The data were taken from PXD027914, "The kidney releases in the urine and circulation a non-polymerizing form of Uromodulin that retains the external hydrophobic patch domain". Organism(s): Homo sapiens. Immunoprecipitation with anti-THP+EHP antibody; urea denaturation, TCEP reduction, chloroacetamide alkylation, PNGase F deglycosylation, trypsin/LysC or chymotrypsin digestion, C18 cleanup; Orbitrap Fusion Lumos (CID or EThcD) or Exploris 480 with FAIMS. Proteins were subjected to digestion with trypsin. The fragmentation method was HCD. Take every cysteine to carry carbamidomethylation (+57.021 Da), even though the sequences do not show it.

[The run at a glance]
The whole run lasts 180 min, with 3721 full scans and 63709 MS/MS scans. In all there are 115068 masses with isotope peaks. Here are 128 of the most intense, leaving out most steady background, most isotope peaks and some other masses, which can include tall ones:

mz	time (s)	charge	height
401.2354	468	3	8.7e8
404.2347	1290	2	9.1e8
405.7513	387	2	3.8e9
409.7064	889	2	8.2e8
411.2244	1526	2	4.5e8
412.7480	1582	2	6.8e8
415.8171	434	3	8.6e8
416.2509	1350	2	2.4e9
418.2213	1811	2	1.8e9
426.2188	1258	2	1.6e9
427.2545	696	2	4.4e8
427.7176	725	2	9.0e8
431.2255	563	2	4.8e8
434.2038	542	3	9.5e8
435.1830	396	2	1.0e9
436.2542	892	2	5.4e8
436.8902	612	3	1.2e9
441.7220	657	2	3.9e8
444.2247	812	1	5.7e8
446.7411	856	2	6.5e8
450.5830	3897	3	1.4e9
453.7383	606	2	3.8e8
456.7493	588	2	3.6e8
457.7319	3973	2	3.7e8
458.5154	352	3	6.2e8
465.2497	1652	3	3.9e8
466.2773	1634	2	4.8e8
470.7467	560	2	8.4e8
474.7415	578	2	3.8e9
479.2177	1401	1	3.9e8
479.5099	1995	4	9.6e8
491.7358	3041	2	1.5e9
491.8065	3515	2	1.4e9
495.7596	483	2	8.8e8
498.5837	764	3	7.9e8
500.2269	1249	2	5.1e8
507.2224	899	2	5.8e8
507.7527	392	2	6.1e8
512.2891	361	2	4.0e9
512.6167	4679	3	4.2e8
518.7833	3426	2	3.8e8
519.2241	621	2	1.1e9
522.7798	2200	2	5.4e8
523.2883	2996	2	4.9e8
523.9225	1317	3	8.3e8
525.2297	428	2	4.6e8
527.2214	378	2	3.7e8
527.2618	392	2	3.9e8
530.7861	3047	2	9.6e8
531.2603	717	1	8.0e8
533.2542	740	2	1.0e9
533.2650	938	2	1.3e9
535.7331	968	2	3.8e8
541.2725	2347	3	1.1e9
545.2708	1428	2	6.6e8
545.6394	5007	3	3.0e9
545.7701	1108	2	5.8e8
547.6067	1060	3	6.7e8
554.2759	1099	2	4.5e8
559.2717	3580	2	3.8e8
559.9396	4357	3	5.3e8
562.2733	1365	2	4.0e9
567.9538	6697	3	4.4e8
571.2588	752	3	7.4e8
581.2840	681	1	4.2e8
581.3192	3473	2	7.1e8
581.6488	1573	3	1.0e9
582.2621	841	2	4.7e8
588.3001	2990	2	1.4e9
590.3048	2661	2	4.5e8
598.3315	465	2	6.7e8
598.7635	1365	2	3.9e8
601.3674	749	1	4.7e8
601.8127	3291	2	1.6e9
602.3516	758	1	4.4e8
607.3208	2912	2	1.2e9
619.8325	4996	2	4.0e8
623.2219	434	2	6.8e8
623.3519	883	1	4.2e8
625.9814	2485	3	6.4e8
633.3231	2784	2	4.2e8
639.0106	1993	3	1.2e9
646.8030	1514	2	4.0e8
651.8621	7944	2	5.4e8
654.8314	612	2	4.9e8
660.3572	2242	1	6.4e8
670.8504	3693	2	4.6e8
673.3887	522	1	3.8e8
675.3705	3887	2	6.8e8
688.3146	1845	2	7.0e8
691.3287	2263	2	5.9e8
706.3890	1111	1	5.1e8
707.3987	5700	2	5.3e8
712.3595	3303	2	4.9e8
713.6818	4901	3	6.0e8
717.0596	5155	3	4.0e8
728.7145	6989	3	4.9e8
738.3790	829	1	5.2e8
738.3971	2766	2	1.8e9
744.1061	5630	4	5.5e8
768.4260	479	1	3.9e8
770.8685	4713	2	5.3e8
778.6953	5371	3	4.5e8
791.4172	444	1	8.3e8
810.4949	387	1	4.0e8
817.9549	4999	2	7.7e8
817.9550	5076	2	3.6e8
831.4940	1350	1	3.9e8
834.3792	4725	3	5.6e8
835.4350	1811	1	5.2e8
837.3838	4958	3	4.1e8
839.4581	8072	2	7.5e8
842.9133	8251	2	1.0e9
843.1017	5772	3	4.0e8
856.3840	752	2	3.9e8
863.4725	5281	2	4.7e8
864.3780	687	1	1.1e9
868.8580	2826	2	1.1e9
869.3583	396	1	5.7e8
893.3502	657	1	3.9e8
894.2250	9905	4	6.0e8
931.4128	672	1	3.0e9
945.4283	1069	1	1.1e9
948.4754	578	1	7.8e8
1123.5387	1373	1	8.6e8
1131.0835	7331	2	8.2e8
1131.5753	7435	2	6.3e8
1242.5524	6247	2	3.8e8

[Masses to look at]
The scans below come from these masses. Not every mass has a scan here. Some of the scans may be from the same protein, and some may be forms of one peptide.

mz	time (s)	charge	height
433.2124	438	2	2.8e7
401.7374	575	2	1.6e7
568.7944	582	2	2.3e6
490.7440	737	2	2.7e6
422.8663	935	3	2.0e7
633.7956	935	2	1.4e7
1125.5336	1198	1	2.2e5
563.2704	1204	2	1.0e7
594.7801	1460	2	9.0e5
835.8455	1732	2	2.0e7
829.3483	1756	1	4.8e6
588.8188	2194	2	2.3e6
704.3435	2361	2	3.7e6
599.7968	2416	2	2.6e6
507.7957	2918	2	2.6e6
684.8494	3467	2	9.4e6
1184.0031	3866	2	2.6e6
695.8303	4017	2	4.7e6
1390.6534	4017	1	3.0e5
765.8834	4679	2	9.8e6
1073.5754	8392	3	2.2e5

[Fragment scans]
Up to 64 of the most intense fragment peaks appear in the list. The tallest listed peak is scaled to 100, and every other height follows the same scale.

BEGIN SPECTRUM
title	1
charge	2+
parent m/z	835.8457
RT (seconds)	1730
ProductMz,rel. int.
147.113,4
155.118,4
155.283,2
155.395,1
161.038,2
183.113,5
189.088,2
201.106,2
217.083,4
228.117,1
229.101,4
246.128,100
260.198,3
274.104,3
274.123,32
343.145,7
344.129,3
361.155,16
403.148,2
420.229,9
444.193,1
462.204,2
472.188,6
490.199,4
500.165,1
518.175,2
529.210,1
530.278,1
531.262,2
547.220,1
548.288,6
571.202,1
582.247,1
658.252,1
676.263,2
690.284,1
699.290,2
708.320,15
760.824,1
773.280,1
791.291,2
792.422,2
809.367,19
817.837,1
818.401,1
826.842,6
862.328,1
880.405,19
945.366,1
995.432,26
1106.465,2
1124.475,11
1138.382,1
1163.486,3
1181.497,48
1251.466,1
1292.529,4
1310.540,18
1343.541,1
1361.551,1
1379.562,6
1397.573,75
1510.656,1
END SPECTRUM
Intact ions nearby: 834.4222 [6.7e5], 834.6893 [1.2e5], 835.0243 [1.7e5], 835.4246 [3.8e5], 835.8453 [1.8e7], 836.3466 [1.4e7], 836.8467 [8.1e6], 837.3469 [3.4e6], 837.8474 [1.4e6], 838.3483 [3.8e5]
Shortlist:
  CISEGEDATCQCLK (prob. 99%)
Fragment matches:
147.113 → y1
189.088 → SE-CO internal
217.083 → SE internal
246.128 → a2
260.198 → y2
274.104 → SEG internal
274.123 → b2
343.145 → b3-H2O
361.155 → b3
403.148 → SEGE internal
420.229 → y3
462.204 → a4
472.188 → b4-H2O
490.199 → b4
529.210 → b5-H2O
530.278 → y4-H2O
531.262 → y4-NH3
547.220 → b5
548.288 → y4
582.247 → y10-H2O++
658.252 → b6-H2O
676.263 → b6
690.284 → y12-H2O++
699.290 → y12++
708.320 → y5
773.280 → b7-H2O
791.291 → b7
809.367 → y6
826.842 → prec-H2O++
862.328 → b8
880.405 → y7
945.366 → b9-H2O
995.432 → y8
1106.465 → y9-H2O
1124.475 → y9
1163.486 → y10-H2O
1181.497 → y10
1251.466 → b11
1292.529 → y11-H2O
1310.540 → y11
1379.562 → y12-H2O
1397.573 → y12
1510.656 → y13

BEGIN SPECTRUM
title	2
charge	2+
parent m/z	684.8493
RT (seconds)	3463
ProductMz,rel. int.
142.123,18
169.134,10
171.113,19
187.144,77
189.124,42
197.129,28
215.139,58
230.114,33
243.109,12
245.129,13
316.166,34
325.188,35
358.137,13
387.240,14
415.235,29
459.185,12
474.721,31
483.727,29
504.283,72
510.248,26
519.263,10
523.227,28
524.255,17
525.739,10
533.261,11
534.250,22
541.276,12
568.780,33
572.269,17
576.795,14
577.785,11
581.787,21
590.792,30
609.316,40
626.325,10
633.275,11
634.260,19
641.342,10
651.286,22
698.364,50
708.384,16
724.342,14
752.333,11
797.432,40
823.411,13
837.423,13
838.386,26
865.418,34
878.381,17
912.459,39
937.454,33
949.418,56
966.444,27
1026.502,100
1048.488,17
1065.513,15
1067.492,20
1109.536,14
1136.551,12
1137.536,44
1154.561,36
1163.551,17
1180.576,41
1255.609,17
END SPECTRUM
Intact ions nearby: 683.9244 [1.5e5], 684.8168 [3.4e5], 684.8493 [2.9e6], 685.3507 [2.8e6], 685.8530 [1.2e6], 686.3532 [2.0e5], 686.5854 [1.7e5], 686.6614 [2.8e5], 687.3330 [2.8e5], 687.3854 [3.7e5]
Shortlist:
  LTQNDVGHPFAVA (prob. 99%)
Fragment matches:
171.113 → y2-H2O
187.144 → a2
189.124 → y2
197.129 → b2-H2O
215.139 → b2
230.114 → TQ internal
243.109 → QN internal
245.129 → PF internal
316.166 → PFA internal
325.188 → b3-H2O
358.137 → QND internal
415.235 → PFAV internal
459.185 → TQND internal
504.283 → y5
568.780 → y11-H2O++
572.269 → b5
577.785 → y11++
581.787 → b11-H2O++
590.792 → b11++
641.342 → y6
698.364 → y7
797.432 → y8
837.423 → a8
865.418 → b8
912.459 → y9
1026.502 → y10
1109.536 → b10
1136.551 → y11-H2O
1137.536 → y11-NH3
1154.561 → y11
1163.551 → b11-NH3
1180.576 → b11
1255.609 → y12

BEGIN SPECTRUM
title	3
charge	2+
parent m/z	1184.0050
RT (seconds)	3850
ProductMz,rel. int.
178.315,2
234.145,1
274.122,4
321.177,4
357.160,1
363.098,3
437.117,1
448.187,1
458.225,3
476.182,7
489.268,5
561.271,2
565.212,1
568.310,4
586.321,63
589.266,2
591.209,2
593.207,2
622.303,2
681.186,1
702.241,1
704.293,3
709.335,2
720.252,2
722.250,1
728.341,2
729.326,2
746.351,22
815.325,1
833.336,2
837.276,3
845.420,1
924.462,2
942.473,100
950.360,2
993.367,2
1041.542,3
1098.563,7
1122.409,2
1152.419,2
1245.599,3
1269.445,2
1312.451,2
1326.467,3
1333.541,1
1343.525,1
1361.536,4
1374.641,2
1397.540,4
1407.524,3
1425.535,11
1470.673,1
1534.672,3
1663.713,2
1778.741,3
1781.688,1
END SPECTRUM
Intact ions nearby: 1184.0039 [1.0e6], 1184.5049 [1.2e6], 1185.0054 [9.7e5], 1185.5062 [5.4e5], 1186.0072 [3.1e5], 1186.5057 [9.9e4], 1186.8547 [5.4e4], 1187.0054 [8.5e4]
Shortlist:
  LCSDIDECEM[+15.9949]GVPVCPPASSK (prob. 99%)
Fragment matches:
234.145 → y2
274.122 → b2
321.177 → y3
357.160 → PVC internal
363.098 → CSD internal
437.117 → CEM[+15.9949] internal
448.187 → a4
476.182 → b4
489.268 → y5
561.271 → a5
568.310 → y6-H2O
586.321 → y6
589.266 → b5
622.303 → PVCPPA internal
704.293 → b6
728.341 → y7-H2O
729.326 → y7-NH3
746.351 → y7
815.325 → b7-H2O
833.336 → b7
845.420 → y8
924.462 → y9-H2O
942.473 → y9
993.367 → b8
1041.542 → y10
1098.563 → y11
1122.409 → b9
1245.599 → y12
1269.445 → b10
1326.467 → b11
1361.536 → b12-CH4SO
1374.641 → y13
1397.540 → a12
1407.524 → b12-H2O
1425.535 → b12
1470.673 → y14-CH4SO
1534.672 → y14
1663.713 → y15
1778.741 → y16
1781.688 → b15

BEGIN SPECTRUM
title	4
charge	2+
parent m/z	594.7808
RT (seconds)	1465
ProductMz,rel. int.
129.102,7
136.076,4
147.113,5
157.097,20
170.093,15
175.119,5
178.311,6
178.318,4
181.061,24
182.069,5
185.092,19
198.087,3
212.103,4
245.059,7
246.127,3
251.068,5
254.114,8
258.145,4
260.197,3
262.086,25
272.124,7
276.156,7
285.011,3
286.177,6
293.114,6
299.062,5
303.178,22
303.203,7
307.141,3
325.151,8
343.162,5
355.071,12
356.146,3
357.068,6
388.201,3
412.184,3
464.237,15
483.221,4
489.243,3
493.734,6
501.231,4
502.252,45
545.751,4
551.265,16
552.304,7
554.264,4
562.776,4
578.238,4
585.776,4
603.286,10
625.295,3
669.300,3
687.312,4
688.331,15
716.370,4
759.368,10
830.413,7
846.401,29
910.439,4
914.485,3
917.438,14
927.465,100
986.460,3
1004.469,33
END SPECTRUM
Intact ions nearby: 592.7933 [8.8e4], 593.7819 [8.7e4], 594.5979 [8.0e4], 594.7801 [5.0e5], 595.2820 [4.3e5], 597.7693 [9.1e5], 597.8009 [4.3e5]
Shortlist:
  SPSASAWPEEK (prob. 99%)
Fragment matches:
129.102 → y1-H2O
147.113 → y1
157.097 → a2
185.092 → b2
254.114 → b3-H2O
258.145 → y2-H2O
272.124 → b3
276.156 → y2
325.151 → b4-H2O
343.162 → b4
356.146 → PEE internal
412.184 → b5-H2O
483.221 → b6-H2O
493.734 → y9-H2O++
501.231 → b6
502.252 → y4
551.265 → y10++
585.776 → prec-H2O++
669.300 → b7-H2O
687.312 → b7
688.331 → y5
759.368 → y6
846.401 → y7
917.438 → y8
986.460 → y9-H2O
1004.469 → y9

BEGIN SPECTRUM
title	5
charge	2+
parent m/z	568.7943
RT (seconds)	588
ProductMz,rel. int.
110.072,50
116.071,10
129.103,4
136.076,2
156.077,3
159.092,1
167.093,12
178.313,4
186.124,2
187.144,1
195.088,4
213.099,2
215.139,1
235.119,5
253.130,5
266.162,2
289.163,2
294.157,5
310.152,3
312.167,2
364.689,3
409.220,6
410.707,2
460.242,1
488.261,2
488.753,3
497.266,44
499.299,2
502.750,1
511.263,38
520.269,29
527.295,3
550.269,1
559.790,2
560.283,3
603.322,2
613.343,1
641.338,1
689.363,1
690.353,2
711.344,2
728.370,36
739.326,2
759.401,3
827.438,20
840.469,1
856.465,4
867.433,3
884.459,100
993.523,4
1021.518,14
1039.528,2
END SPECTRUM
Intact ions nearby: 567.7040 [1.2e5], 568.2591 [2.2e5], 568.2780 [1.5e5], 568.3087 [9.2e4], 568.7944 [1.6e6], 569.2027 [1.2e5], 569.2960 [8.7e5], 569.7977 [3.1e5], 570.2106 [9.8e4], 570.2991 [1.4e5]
Shortlist:
  RLTQNDVGHP (prob. 99%)
Fragment matches:
110.072 → immonium H
116.071 → y1
167.093 → GH-CO internal
187.144 → LT-CO internal
195.088 → GH internal
215.139 → LT internal
235.119 → y2-H2O
253.130 → y2
294.157 → VGH internal
310.152 → y3
364.689 → b6++
409.220 → y4
499.299 → b4
502.750 → b9-NH3++
511.263 → b9++
559.790 → prec-H2O++
560.283 → prec-NH3++
613.343 → b5
711.344 → b6-NH3
728.370 → b6
827.438 → b7
856.465 → a8
867.433 → b8-NH3
884.459 → b8
993.523 → a9
1021.518 → b9

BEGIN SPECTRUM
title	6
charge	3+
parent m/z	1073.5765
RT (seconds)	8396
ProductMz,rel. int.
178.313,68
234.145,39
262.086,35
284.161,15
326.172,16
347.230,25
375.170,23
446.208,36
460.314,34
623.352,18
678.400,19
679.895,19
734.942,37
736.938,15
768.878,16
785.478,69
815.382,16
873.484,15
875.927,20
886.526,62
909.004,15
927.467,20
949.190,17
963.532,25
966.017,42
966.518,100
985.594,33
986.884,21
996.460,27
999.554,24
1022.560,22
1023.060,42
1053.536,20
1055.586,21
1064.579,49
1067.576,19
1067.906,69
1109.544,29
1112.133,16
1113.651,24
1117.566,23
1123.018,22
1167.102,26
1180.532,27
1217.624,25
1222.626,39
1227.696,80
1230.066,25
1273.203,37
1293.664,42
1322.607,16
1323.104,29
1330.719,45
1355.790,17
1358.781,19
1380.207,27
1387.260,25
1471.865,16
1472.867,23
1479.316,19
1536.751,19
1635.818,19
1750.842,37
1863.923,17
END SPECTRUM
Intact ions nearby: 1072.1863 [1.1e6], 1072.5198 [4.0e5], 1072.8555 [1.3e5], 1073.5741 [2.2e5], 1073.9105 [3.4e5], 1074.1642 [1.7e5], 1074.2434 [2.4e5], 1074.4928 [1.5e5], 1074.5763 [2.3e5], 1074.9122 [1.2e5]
Shortlist:
  TCLALDGHQLLAGGEVDLKNQVTPLDILSK (prob. 99%)
Fragment matches:
234.145 → y2
262.086 → b2
326.172 → PLD internal
347.230 → y3
375.170 → b3
446.208 → b4
460.314 → y4
678.400 → y12++
734.942 → y13++
768.878 → b15++
785.478 → y7
875.927 → b17++
886.526 → y8
963.532 → y18++
985.594 → y9
996.460 → b9
1053.536 → b20++
1055.586 → y20++
1067.576 → prec-H2O+++
1067.906 → prec-NH3+++
1109.544 → b10
1112.133 → y21++
1113.651 → y10
1117.566 → b21++
1167.102 → b22++
1217.624 → b23++
1222.626 → b11
1227.696 → y11
1273.203 → y24++
1293.664 → b12
1330.719 → y25++
1355.790 → y12
1380.207 → b26++
1387.260 → y26++
1479.316 → y28++
1536.751 → b15
1635.818 → b16
1750.842 → b17
1863.923 → b18

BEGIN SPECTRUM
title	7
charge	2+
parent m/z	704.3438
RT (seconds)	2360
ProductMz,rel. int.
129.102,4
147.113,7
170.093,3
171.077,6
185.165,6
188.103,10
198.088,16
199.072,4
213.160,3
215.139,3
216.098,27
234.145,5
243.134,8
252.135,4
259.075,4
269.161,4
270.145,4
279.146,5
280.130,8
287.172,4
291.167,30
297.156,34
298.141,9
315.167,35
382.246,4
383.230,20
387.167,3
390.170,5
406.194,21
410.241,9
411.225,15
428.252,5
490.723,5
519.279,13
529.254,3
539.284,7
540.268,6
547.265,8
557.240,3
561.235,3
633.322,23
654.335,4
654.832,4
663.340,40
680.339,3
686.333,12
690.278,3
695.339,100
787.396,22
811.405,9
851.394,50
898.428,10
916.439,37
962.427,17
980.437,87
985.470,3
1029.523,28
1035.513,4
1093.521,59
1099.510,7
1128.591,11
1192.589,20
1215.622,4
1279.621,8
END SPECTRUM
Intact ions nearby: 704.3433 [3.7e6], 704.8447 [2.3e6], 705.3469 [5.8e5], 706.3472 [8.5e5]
Shortlist:
  QSVIEM[+15.9949]ANLDGSK (prob. 99%)
Fragment matches:
129.102 → y1-H2O
147.113 → y1
185.165 → VI-CO internal
188.103 → a2
198.088 → b2-H2O
199.072 → b2-NH3
213.160 → VI internal
215.139 → IE-CO internal
216.098 → b2
234.145 → y2
243.134 → IE internal
287.172 → a3
291.167 → y3
297.156 → b3-H2O
298.141 → b3-NH3
315.167 → b3
390.170 → IEM[+15.9949] internal
406.194 → y4
410.241 → b4-H2O
411.225 → b4-NH3
428.252 → b4
490.723 → y9++
519.279 → y5
539.284 → b5-H2O
540.268 → b5-NH3
547.265 → y10++
633.322 → y6
695.339 → prec-H2O++
787.396 → y8-CH4SO
851.394 → y8
916.439 → y9-CH4SO
962.427 → y9-H2O
980.437 → y9
985.470 → b9-NH3
1029.523 → y10-CH4SO
1093.521 → y10
1099.510 → b10-H2O
1128.591 → y11-CH4SO
1192.589 → y11
1215.622 → y12-CH4SO
1279.621 → y12

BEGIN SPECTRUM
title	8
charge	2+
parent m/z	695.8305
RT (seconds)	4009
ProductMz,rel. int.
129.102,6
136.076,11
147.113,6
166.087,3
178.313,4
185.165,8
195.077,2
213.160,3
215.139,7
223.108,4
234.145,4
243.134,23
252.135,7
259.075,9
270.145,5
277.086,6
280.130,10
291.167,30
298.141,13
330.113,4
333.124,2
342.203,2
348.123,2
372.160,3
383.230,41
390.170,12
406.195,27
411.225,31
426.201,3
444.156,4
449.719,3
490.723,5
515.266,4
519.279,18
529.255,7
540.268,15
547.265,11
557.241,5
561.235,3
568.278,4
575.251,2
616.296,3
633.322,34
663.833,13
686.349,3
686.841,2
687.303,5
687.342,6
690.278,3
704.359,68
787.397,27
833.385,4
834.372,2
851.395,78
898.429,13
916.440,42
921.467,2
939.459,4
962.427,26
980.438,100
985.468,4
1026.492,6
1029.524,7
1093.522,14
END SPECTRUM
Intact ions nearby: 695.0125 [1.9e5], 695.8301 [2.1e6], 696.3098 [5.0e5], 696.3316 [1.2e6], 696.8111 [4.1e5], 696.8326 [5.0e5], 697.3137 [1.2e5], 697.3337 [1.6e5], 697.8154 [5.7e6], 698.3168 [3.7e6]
Compared with scan 7, this peptide measures about 17.03 Da lighter. Recurring here: scan 7's y4, y5, y6, y8, y9, y9++, y10 and y10++. Shifted by that mass: scan 7's b3 to 298.141, b4 to 411.225.
Shortlist:
  [-17.0265]-QSVIEM[+15.9949]ANLDGSK (prob. 99%)
Fragment matches:
129.102 → y1-H2O
147.113 → y1
185.165 → VI-CO internal
213.160 → VI internal
215.139 → IE-CO internal
234.145 → y2
243.134 → IE internal
259.075 → EM[+15.9949]-H2O internal
270.145 → a3
277.086 → EM[+15.9949] internal
280.130 → b3-H2O
291.167 → y3
298.141 → b3
330.113 → EM[+15.9949]A-H2O internal
333.124 → M[+15.9949]AN internal
342.203 → VIE internal
348.123 → EM[+15.9949]A internal
372.160 → IEM[+15.9949]-H2O internal
383.230 → a4
390.170 → IEM[+15.9949] internal
406.195 → y4
411.225 → b4
426.201 → y8++
490.723 → y9++
515.266 → y10-CH4SO++
519.279 → y5
540.268 → b5
547.265 → y10++
616.296 → y6-NH3
633.322 → y6
663.833 → prec-CH4SO++
686.349 → y7-H2O
687.303 → b6
704.359 → y7
787.397 → y8-CH4SO
833.385 → y8-H2O
834.372 → y8-NH3
851.395 → y8
916.440 → y9-CH4SO
921.467 → b9-CH4SO
962.427 → y9-H2O
980.438 → y9
985.468 → b9
1029.524 → y10-CH4SO
1093.522 → y10

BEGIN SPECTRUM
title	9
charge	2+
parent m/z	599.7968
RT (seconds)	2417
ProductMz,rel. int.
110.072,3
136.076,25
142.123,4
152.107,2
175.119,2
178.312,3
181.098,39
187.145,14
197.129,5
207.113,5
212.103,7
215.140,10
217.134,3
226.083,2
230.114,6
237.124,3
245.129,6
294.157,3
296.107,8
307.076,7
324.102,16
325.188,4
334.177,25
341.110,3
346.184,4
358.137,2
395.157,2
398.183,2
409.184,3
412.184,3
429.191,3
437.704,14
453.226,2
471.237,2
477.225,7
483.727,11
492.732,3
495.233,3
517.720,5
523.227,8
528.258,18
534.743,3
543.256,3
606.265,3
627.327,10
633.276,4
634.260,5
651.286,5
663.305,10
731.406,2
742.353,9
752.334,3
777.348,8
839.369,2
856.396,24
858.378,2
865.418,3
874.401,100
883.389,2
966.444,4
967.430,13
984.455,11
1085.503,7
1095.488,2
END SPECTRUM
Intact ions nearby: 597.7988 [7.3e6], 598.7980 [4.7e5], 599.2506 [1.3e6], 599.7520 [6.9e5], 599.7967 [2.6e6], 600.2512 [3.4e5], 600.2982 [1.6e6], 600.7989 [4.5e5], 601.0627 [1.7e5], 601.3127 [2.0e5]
Compared with scan 2, the neutral mass is about 170.11 Da lighter. Recurring here: that scan's b2 and b8. Shifted by that mass: that scan's y5 to 334.177 (y3 here), y6 to 471.237 (y4 here), y7 to 528.258 (y5 here), y8 to 627.327 (y6 here), y9 to 742.353 (y7 here).
Shortlist:
  LTQNDVGHPFA (prob. 99%)
Fragment matches:
110.072 → immonium H
187.145 → a2
197.129 → b2-H2O
215.140 → b2
237.124 → y2
294.157 → VGH internal
325.188 → b3-H2O
334.177 → y3
358.137 → QND internal
409.184 → DVGH internal
453.226 → y4-H2O
471.237 → y4
483.727 → y9-H2O++
492.732 → y9++
528.258 → y5
534.743 → y10-NH3++
543.256 → y10++
627.327 → y6
742.353 → y7
839.369 → y8-NH3
856.396 → y8
865.418 → b8
966.444 → y9-H2O
967.430 → y9-NH3
984.455 → y9
1085.503 → y10

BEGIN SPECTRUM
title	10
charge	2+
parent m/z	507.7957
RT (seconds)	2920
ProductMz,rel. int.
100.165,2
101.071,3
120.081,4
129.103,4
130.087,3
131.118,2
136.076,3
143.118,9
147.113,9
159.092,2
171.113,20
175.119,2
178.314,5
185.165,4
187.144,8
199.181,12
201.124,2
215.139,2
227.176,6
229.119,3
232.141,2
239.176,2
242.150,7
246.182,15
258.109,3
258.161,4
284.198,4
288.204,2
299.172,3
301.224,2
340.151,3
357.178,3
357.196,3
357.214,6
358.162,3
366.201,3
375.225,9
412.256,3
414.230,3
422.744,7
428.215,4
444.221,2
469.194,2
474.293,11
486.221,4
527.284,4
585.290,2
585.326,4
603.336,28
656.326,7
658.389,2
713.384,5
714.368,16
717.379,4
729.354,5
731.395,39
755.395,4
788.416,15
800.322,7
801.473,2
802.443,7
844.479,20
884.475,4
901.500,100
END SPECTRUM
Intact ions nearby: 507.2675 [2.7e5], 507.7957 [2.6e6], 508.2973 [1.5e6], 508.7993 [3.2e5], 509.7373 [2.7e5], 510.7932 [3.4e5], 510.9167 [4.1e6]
Shortlist:
  LLAGGEVDLK (prob. 99%)
Fragment matches:
129.103 → y1-H2O
130.087 → y1-NH3
147.113 → y1
199.181 → a2
201.124 → EV-CO internal
227.176 → b2
229.119 → EV internal
242.150 → LAG internal
299.172 → LAGG internal
357.214 → y3-H2O
375.225 → y3
412.256 → b5
474.293 → y4
585.326 → y5-H2O
603.336 → y5
717.379 → y7
755.395 → b8
788.416 → y8
884.475 → y9-NH3
901.500 → y9

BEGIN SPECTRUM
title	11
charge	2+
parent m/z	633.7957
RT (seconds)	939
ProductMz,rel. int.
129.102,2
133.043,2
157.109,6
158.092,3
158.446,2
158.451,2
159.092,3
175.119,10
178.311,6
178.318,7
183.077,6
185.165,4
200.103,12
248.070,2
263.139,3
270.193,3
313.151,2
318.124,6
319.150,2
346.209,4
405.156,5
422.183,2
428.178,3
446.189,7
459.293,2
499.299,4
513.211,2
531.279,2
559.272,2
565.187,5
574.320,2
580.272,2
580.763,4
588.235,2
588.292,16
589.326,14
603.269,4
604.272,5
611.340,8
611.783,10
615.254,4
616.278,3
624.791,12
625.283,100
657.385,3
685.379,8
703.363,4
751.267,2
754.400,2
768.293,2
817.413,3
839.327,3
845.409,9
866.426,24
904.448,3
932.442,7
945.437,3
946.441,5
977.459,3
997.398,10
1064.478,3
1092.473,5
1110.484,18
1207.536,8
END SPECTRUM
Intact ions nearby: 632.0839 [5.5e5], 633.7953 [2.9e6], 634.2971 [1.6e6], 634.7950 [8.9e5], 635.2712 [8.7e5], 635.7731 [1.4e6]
Shortlist:
  RLGTAWCSCR (prob. 99%)
Fragment matches:
133.043 → immonium C(cam)
157.109 → y1-H2O
158.092 → y1-NH3
159.092 → immonium W
175.119 → y1
248.070 → CS internal
270.193 → b2
318.124 → y2-NH3
405.156 → y3-NH3
422.183 → y3
499.299 → b5
565.187 → y4-NH3
624.791 → prec-H2O++
625.283 → prec-NH3++
657.385 → a6
685.379 → b6
751.267 → y5-NH3
768.293 → y5
817.413 → a7
839.327 → y6
845.409 → b7
904.448 → a8
932.442 → b8
997.398 → y8
1064.478 → a9
1092.473 → b9
1110.484 → y9

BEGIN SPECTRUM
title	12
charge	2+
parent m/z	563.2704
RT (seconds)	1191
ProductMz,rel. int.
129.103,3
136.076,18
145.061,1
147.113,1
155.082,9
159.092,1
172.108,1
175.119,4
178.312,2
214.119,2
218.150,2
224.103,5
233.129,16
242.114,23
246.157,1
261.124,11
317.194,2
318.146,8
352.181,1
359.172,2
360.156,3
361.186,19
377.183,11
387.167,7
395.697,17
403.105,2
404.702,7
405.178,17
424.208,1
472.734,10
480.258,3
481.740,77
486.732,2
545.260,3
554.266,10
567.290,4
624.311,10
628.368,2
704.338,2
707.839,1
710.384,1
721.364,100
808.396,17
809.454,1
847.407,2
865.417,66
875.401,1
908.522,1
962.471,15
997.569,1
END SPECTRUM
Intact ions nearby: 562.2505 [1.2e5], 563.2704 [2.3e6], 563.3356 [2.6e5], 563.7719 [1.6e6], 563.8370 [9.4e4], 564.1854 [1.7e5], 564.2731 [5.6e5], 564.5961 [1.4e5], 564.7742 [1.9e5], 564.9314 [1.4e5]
Shortlist:
  YPGSPGSYAAR (prob. 99%)
Fragment matches:
136.076 → immonium Y
145.061 → GS internal
155.082 → PG internal
175.119 → y1
224.103 → PGS-H2O internal
233.129 → a2
242.114 → PGS internal
246.157 → y2
261.124 → b2
317.194 → y3
318.146 → b3
352.181 → y7-H2O++
361.186 → y7++
377.183 → a4
387.167 → b4-H2O
395.697 → y8-H2O++
404.702 → y8++
405.178 → b4
424.208 → y9-H2O++
472.734 → y10-H2O++
480.258 → y4
481.740 → y10++
554.266 → prec-H2O++
567.290 → y5
624.311 → y6
704.338 → y7-NH3
721.364 → y7
808.396 → y8
847.407 → y9-H2O
865.417 → y9
962.471 → y10

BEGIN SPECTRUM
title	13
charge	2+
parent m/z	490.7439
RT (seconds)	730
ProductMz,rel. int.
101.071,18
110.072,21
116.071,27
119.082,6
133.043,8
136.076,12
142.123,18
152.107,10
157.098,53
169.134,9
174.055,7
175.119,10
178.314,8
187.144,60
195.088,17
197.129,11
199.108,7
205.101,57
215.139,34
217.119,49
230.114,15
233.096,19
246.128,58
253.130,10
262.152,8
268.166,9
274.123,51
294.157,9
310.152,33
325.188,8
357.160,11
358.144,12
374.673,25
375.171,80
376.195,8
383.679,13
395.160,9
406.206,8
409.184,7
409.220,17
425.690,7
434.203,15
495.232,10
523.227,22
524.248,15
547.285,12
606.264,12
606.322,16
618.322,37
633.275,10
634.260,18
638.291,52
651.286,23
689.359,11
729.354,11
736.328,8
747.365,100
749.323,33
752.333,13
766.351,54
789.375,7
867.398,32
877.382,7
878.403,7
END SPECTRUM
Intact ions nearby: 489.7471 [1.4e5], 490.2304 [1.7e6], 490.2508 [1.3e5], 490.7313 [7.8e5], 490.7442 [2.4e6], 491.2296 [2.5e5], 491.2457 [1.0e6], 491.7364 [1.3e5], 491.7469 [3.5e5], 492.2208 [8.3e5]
Compared with scan 5, the neutral mass is about 156.10 Da lighter. Recurring here: that scan's y1, y2, y3 and y4.
Shortlist:
  LTQNDVGHP (prob. 99%)
Fragment matches:
101.071 → immonium Q
110.072 → immonium H
116.071 → y1
187.144 → a2
197.129 → b2-H2O
215.139 → b2
253.130 → y2
294.157 → VGH internal
310.152 → y3
325.188 → b3-H2O
374.673 → y7-H2O++
383.679 → y7++
409.184 → DVGH internal
409.220 → y4
425.690 → y8-NH3++
434.203 → y8++
524.248 → y5
638.291 → y6
749.323 → y7-NH3
766.351 → y7
867.398 → y8

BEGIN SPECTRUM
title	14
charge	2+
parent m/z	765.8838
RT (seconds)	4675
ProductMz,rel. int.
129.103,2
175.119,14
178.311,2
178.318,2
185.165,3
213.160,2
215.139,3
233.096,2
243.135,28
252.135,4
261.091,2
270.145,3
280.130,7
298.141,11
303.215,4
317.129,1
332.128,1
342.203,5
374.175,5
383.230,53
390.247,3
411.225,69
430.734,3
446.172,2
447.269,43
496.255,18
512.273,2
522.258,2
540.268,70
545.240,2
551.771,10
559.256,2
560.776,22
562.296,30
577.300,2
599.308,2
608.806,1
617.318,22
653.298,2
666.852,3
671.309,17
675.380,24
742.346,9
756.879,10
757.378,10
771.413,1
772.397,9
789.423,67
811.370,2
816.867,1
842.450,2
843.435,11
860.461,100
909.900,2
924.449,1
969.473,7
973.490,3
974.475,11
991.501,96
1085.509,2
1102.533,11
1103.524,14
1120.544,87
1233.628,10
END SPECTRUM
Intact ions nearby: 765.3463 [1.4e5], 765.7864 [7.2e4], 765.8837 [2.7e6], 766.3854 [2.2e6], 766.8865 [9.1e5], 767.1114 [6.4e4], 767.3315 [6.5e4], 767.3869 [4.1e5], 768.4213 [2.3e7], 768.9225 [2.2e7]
Relative to scan 8, the neutral mass is about 140.11 Da heavier. Recurring here: that scan's b3, b4 and b5. Shifted by that mass, divided by the ion's charge: scan 8's y8 to 991.501 (y9 here), y8++ to 496.255 (y9++ here), y9 to 1120.544 (y10 here), y9++ to 560.776 (y10++ here), y10 to 1233.628 (y11 here).
Shortlist:
  [-17.0265]-QSVIEMANLDGSKR (prob. 99%)
Fragment matches:
175.119 → y1
185.165 → VI-CO internal
213.160 → VI internal
215.139 → IE-CO internal
233.096 → EM-CO internal
243.135 → IE internal
261.091 → EM internal
270.145 → a3
280.130 → b3-H2O
298.141 → b3
303.215 → y2
317.129 → MAN internal
332.128 → EMA internal
342.203 → VIE internal
374.175 → IEM internal
383.230 → a4
390.247 → y3
411.225 → b4
430.734 → y8++
446.172 → EMAN internal
447.269 → y4
496.255 → y9++
512.273 → a5
522.258 → b5-H2O
540.268 → b5
551.771 → y10-H2O++
560.776 → y10++
562.296 → y5
608.806 → y11-NH3++
617.318 → y11++
653.298 → b6-H2O
666.852 → y12++
671.309 → b6
675.380 → y6
742.346 → b7
756.879 → prec-H2O++
757.378 → prec-NH3++
771.413 → y7-H2O
772.397 → y7-NH3
789.423 → y7
842.450 → y8-H2O
843.435 → y8-NH3
860.461 → y8
969.473 → b9
973.490 → y9-H2O
974.475 → y9-NH3
991.501 → y9
1102.533 → y10-H2O
1103.524 → y10-NH3
1120.544 → y10
1233.628 → y11

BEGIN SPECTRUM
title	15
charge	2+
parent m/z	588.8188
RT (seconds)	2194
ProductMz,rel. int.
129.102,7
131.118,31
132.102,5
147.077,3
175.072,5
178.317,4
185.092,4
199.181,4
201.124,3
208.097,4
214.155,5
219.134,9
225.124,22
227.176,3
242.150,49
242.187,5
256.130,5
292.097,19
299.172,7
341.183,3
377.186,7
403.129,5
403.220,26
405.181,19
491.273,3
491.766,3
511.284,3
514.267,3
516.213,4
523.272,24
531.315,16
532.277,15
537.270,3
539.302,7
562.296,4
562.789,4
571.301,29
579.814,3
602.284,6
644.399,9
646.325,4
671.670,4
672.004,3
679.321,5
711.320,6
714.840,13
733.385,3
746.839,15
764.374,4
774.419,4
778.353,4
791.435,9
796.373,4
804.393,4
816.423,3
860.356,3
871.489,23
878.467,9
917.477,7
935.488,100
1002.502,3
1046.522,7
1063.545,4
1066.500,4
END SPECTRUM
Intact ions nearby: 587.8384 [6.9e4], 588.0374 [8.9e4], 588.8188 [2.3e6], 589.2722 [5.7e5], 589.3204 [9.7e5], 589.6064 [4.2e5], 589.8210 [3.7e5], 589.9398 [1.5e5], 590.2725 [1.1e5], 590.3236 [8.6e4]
Shortlist:
  LQGSM[+15.9949]LKPSSL (prob. 99%)
Fragment matches:
132.102 → y1
147.077 → SS-CO internal
175.072 → SS internal
185.092 → PS internal
201.124 → y2-H2O
214.155 → a2
219.134 → y2
225.124 → b2-NH3
242.150 → b2
242.187 → LK internal
292.097 → GSM[+15.9949] internal
299.172 → b3
403.220 → y4
405.181 → GSM[+15.9949]L internal
514.267 → b10-H2O++
516.213 → b5-NH3
523.272 → b10++
531.315 → y5
532.277 → y10++
579.814 → prec-H2O++
644.399 → y6
646.325 → b6
774.419 → b7
791.435 → y7
871.489 → y9-CH4SO
878.467 → y8
917.477 → y9-H2O
935.488 → y9
1046.522 → y10-NH3
1063.545 → y10

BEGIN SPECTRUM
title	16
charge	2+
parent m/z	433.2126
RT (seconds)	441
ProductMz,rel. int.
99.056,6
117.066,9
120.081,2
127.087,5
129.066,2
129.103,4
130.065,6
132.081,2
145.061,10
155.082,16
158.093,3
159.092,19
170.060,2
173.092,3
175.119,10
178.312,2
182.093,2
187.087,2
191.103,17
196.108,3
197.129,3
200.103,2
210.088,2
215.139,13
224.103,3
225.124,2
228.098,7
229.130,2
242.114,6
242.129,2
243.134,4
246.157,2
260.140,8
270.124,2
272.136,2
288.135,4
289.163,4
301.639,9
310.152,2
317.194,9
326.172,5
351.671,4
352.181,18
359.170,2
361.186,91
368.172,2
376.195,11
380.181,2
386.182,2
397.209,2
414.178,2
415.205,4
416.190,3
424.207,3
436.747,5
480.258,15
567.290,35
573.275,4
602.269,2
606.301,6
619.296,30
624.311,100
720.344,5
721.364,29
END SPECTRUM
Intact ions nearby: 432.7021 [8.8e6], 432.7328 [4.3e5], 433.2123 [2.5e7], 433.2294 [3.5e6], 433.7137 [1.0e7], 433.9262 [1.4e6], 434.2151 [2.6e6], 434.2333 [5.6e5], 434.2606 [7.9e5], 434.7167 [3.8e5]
Against scan 12, this peptide measures about 260.12 Da lighter. Recurring here: that scan's y1, y2, y3, y4, y5, y6, y7 and y7++. Moved by the same mass: that scan's b4 to 145.061 (b2 here).
Shortlist:
  GSPGSYAAR (prob. 99%)
Fragment matches:
117.066 → a2
127.087 → PG-CO internal
145.061 → b2
155.082 → PG internal
158.093 → y1-NH3
175.119 → y1
224.103 → b3-H2O
229.130 → y2-NH3
242.114 → b3
246.157 → y2
317.194 → y3
352.181 → y7-H2O++
361.186 → y7++
424.207 → prec-H2O++
480.258 → y4
567.290 → y5
606.301 → y6-H2O
624.311 → y6
721.364 → y7

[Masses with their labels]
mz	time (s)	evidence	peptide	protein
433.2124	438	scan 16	GSPGSYAAR	QPCT
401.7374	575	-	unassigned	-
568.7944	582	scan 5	RLTQNDVGHP	EGF
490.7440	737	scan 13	LTQNDVGHP	EGF
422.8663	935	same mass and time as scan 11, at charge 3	RLGTAWCSCR	EGF
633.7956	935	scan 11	RLGTAWCSCR	EGF
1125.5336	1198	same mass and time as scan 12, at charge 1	YPGSPGSYAAR	QPCT
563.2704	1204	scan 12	YPGSPGSYAAR	QPCT
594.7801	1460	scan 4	SPSASAWPEEK	QPCT
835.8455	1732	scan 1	CISEGEDATCQCLK	EGF
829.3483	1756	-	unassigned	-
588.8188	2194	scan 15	LQGSM[+15.9949]LKPSSL	EGF
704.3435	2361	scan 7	QSVIEM[+15.9949]ANLDGSK	EGF
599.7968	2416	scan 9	LTQNDVGHPFA	EGF
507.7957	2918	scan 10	LLAGGEVDLK	EGF
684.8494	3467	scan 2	LTQNDVGHPFAVA	EGF
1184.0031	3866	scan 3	LCSDIDECEM[+15.9949]GVPVCPPASSK	EGF
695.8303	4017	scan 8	[-17.0265]-QSVIEM[+15.9949]ANLDGSK	EGF
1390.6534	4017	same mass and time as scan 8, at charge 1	[-17.0265]-QSVIEM[+15.9949]ANLDGSK	EGF
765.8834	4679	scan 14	[-17.0265]-QSVIEMANLDGSKR	EGF
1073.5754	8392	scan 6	TCLALDGHQLLAGGEVDLKNQVTPLDILSK	EGF

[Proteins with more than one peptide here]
- Scans 1, 2, 3, 5, 6, 7, 8, 9, 10, 11, 13, 14 and 15: 12 peptides of Pro-epidermal growth factor (EGF, P01133). These scans cover residues 663-676, 678-691, 721-731, 759-768, 779-808, 846-859 and 867-887 of its 1207 residues.
- Scans 4, 12 and 16: 3 peptides of Glutaminyl-peptide cyclotransferase (QPCT, Q16769). These scans cover residues 30-40 and 78-88 of its 361 residues.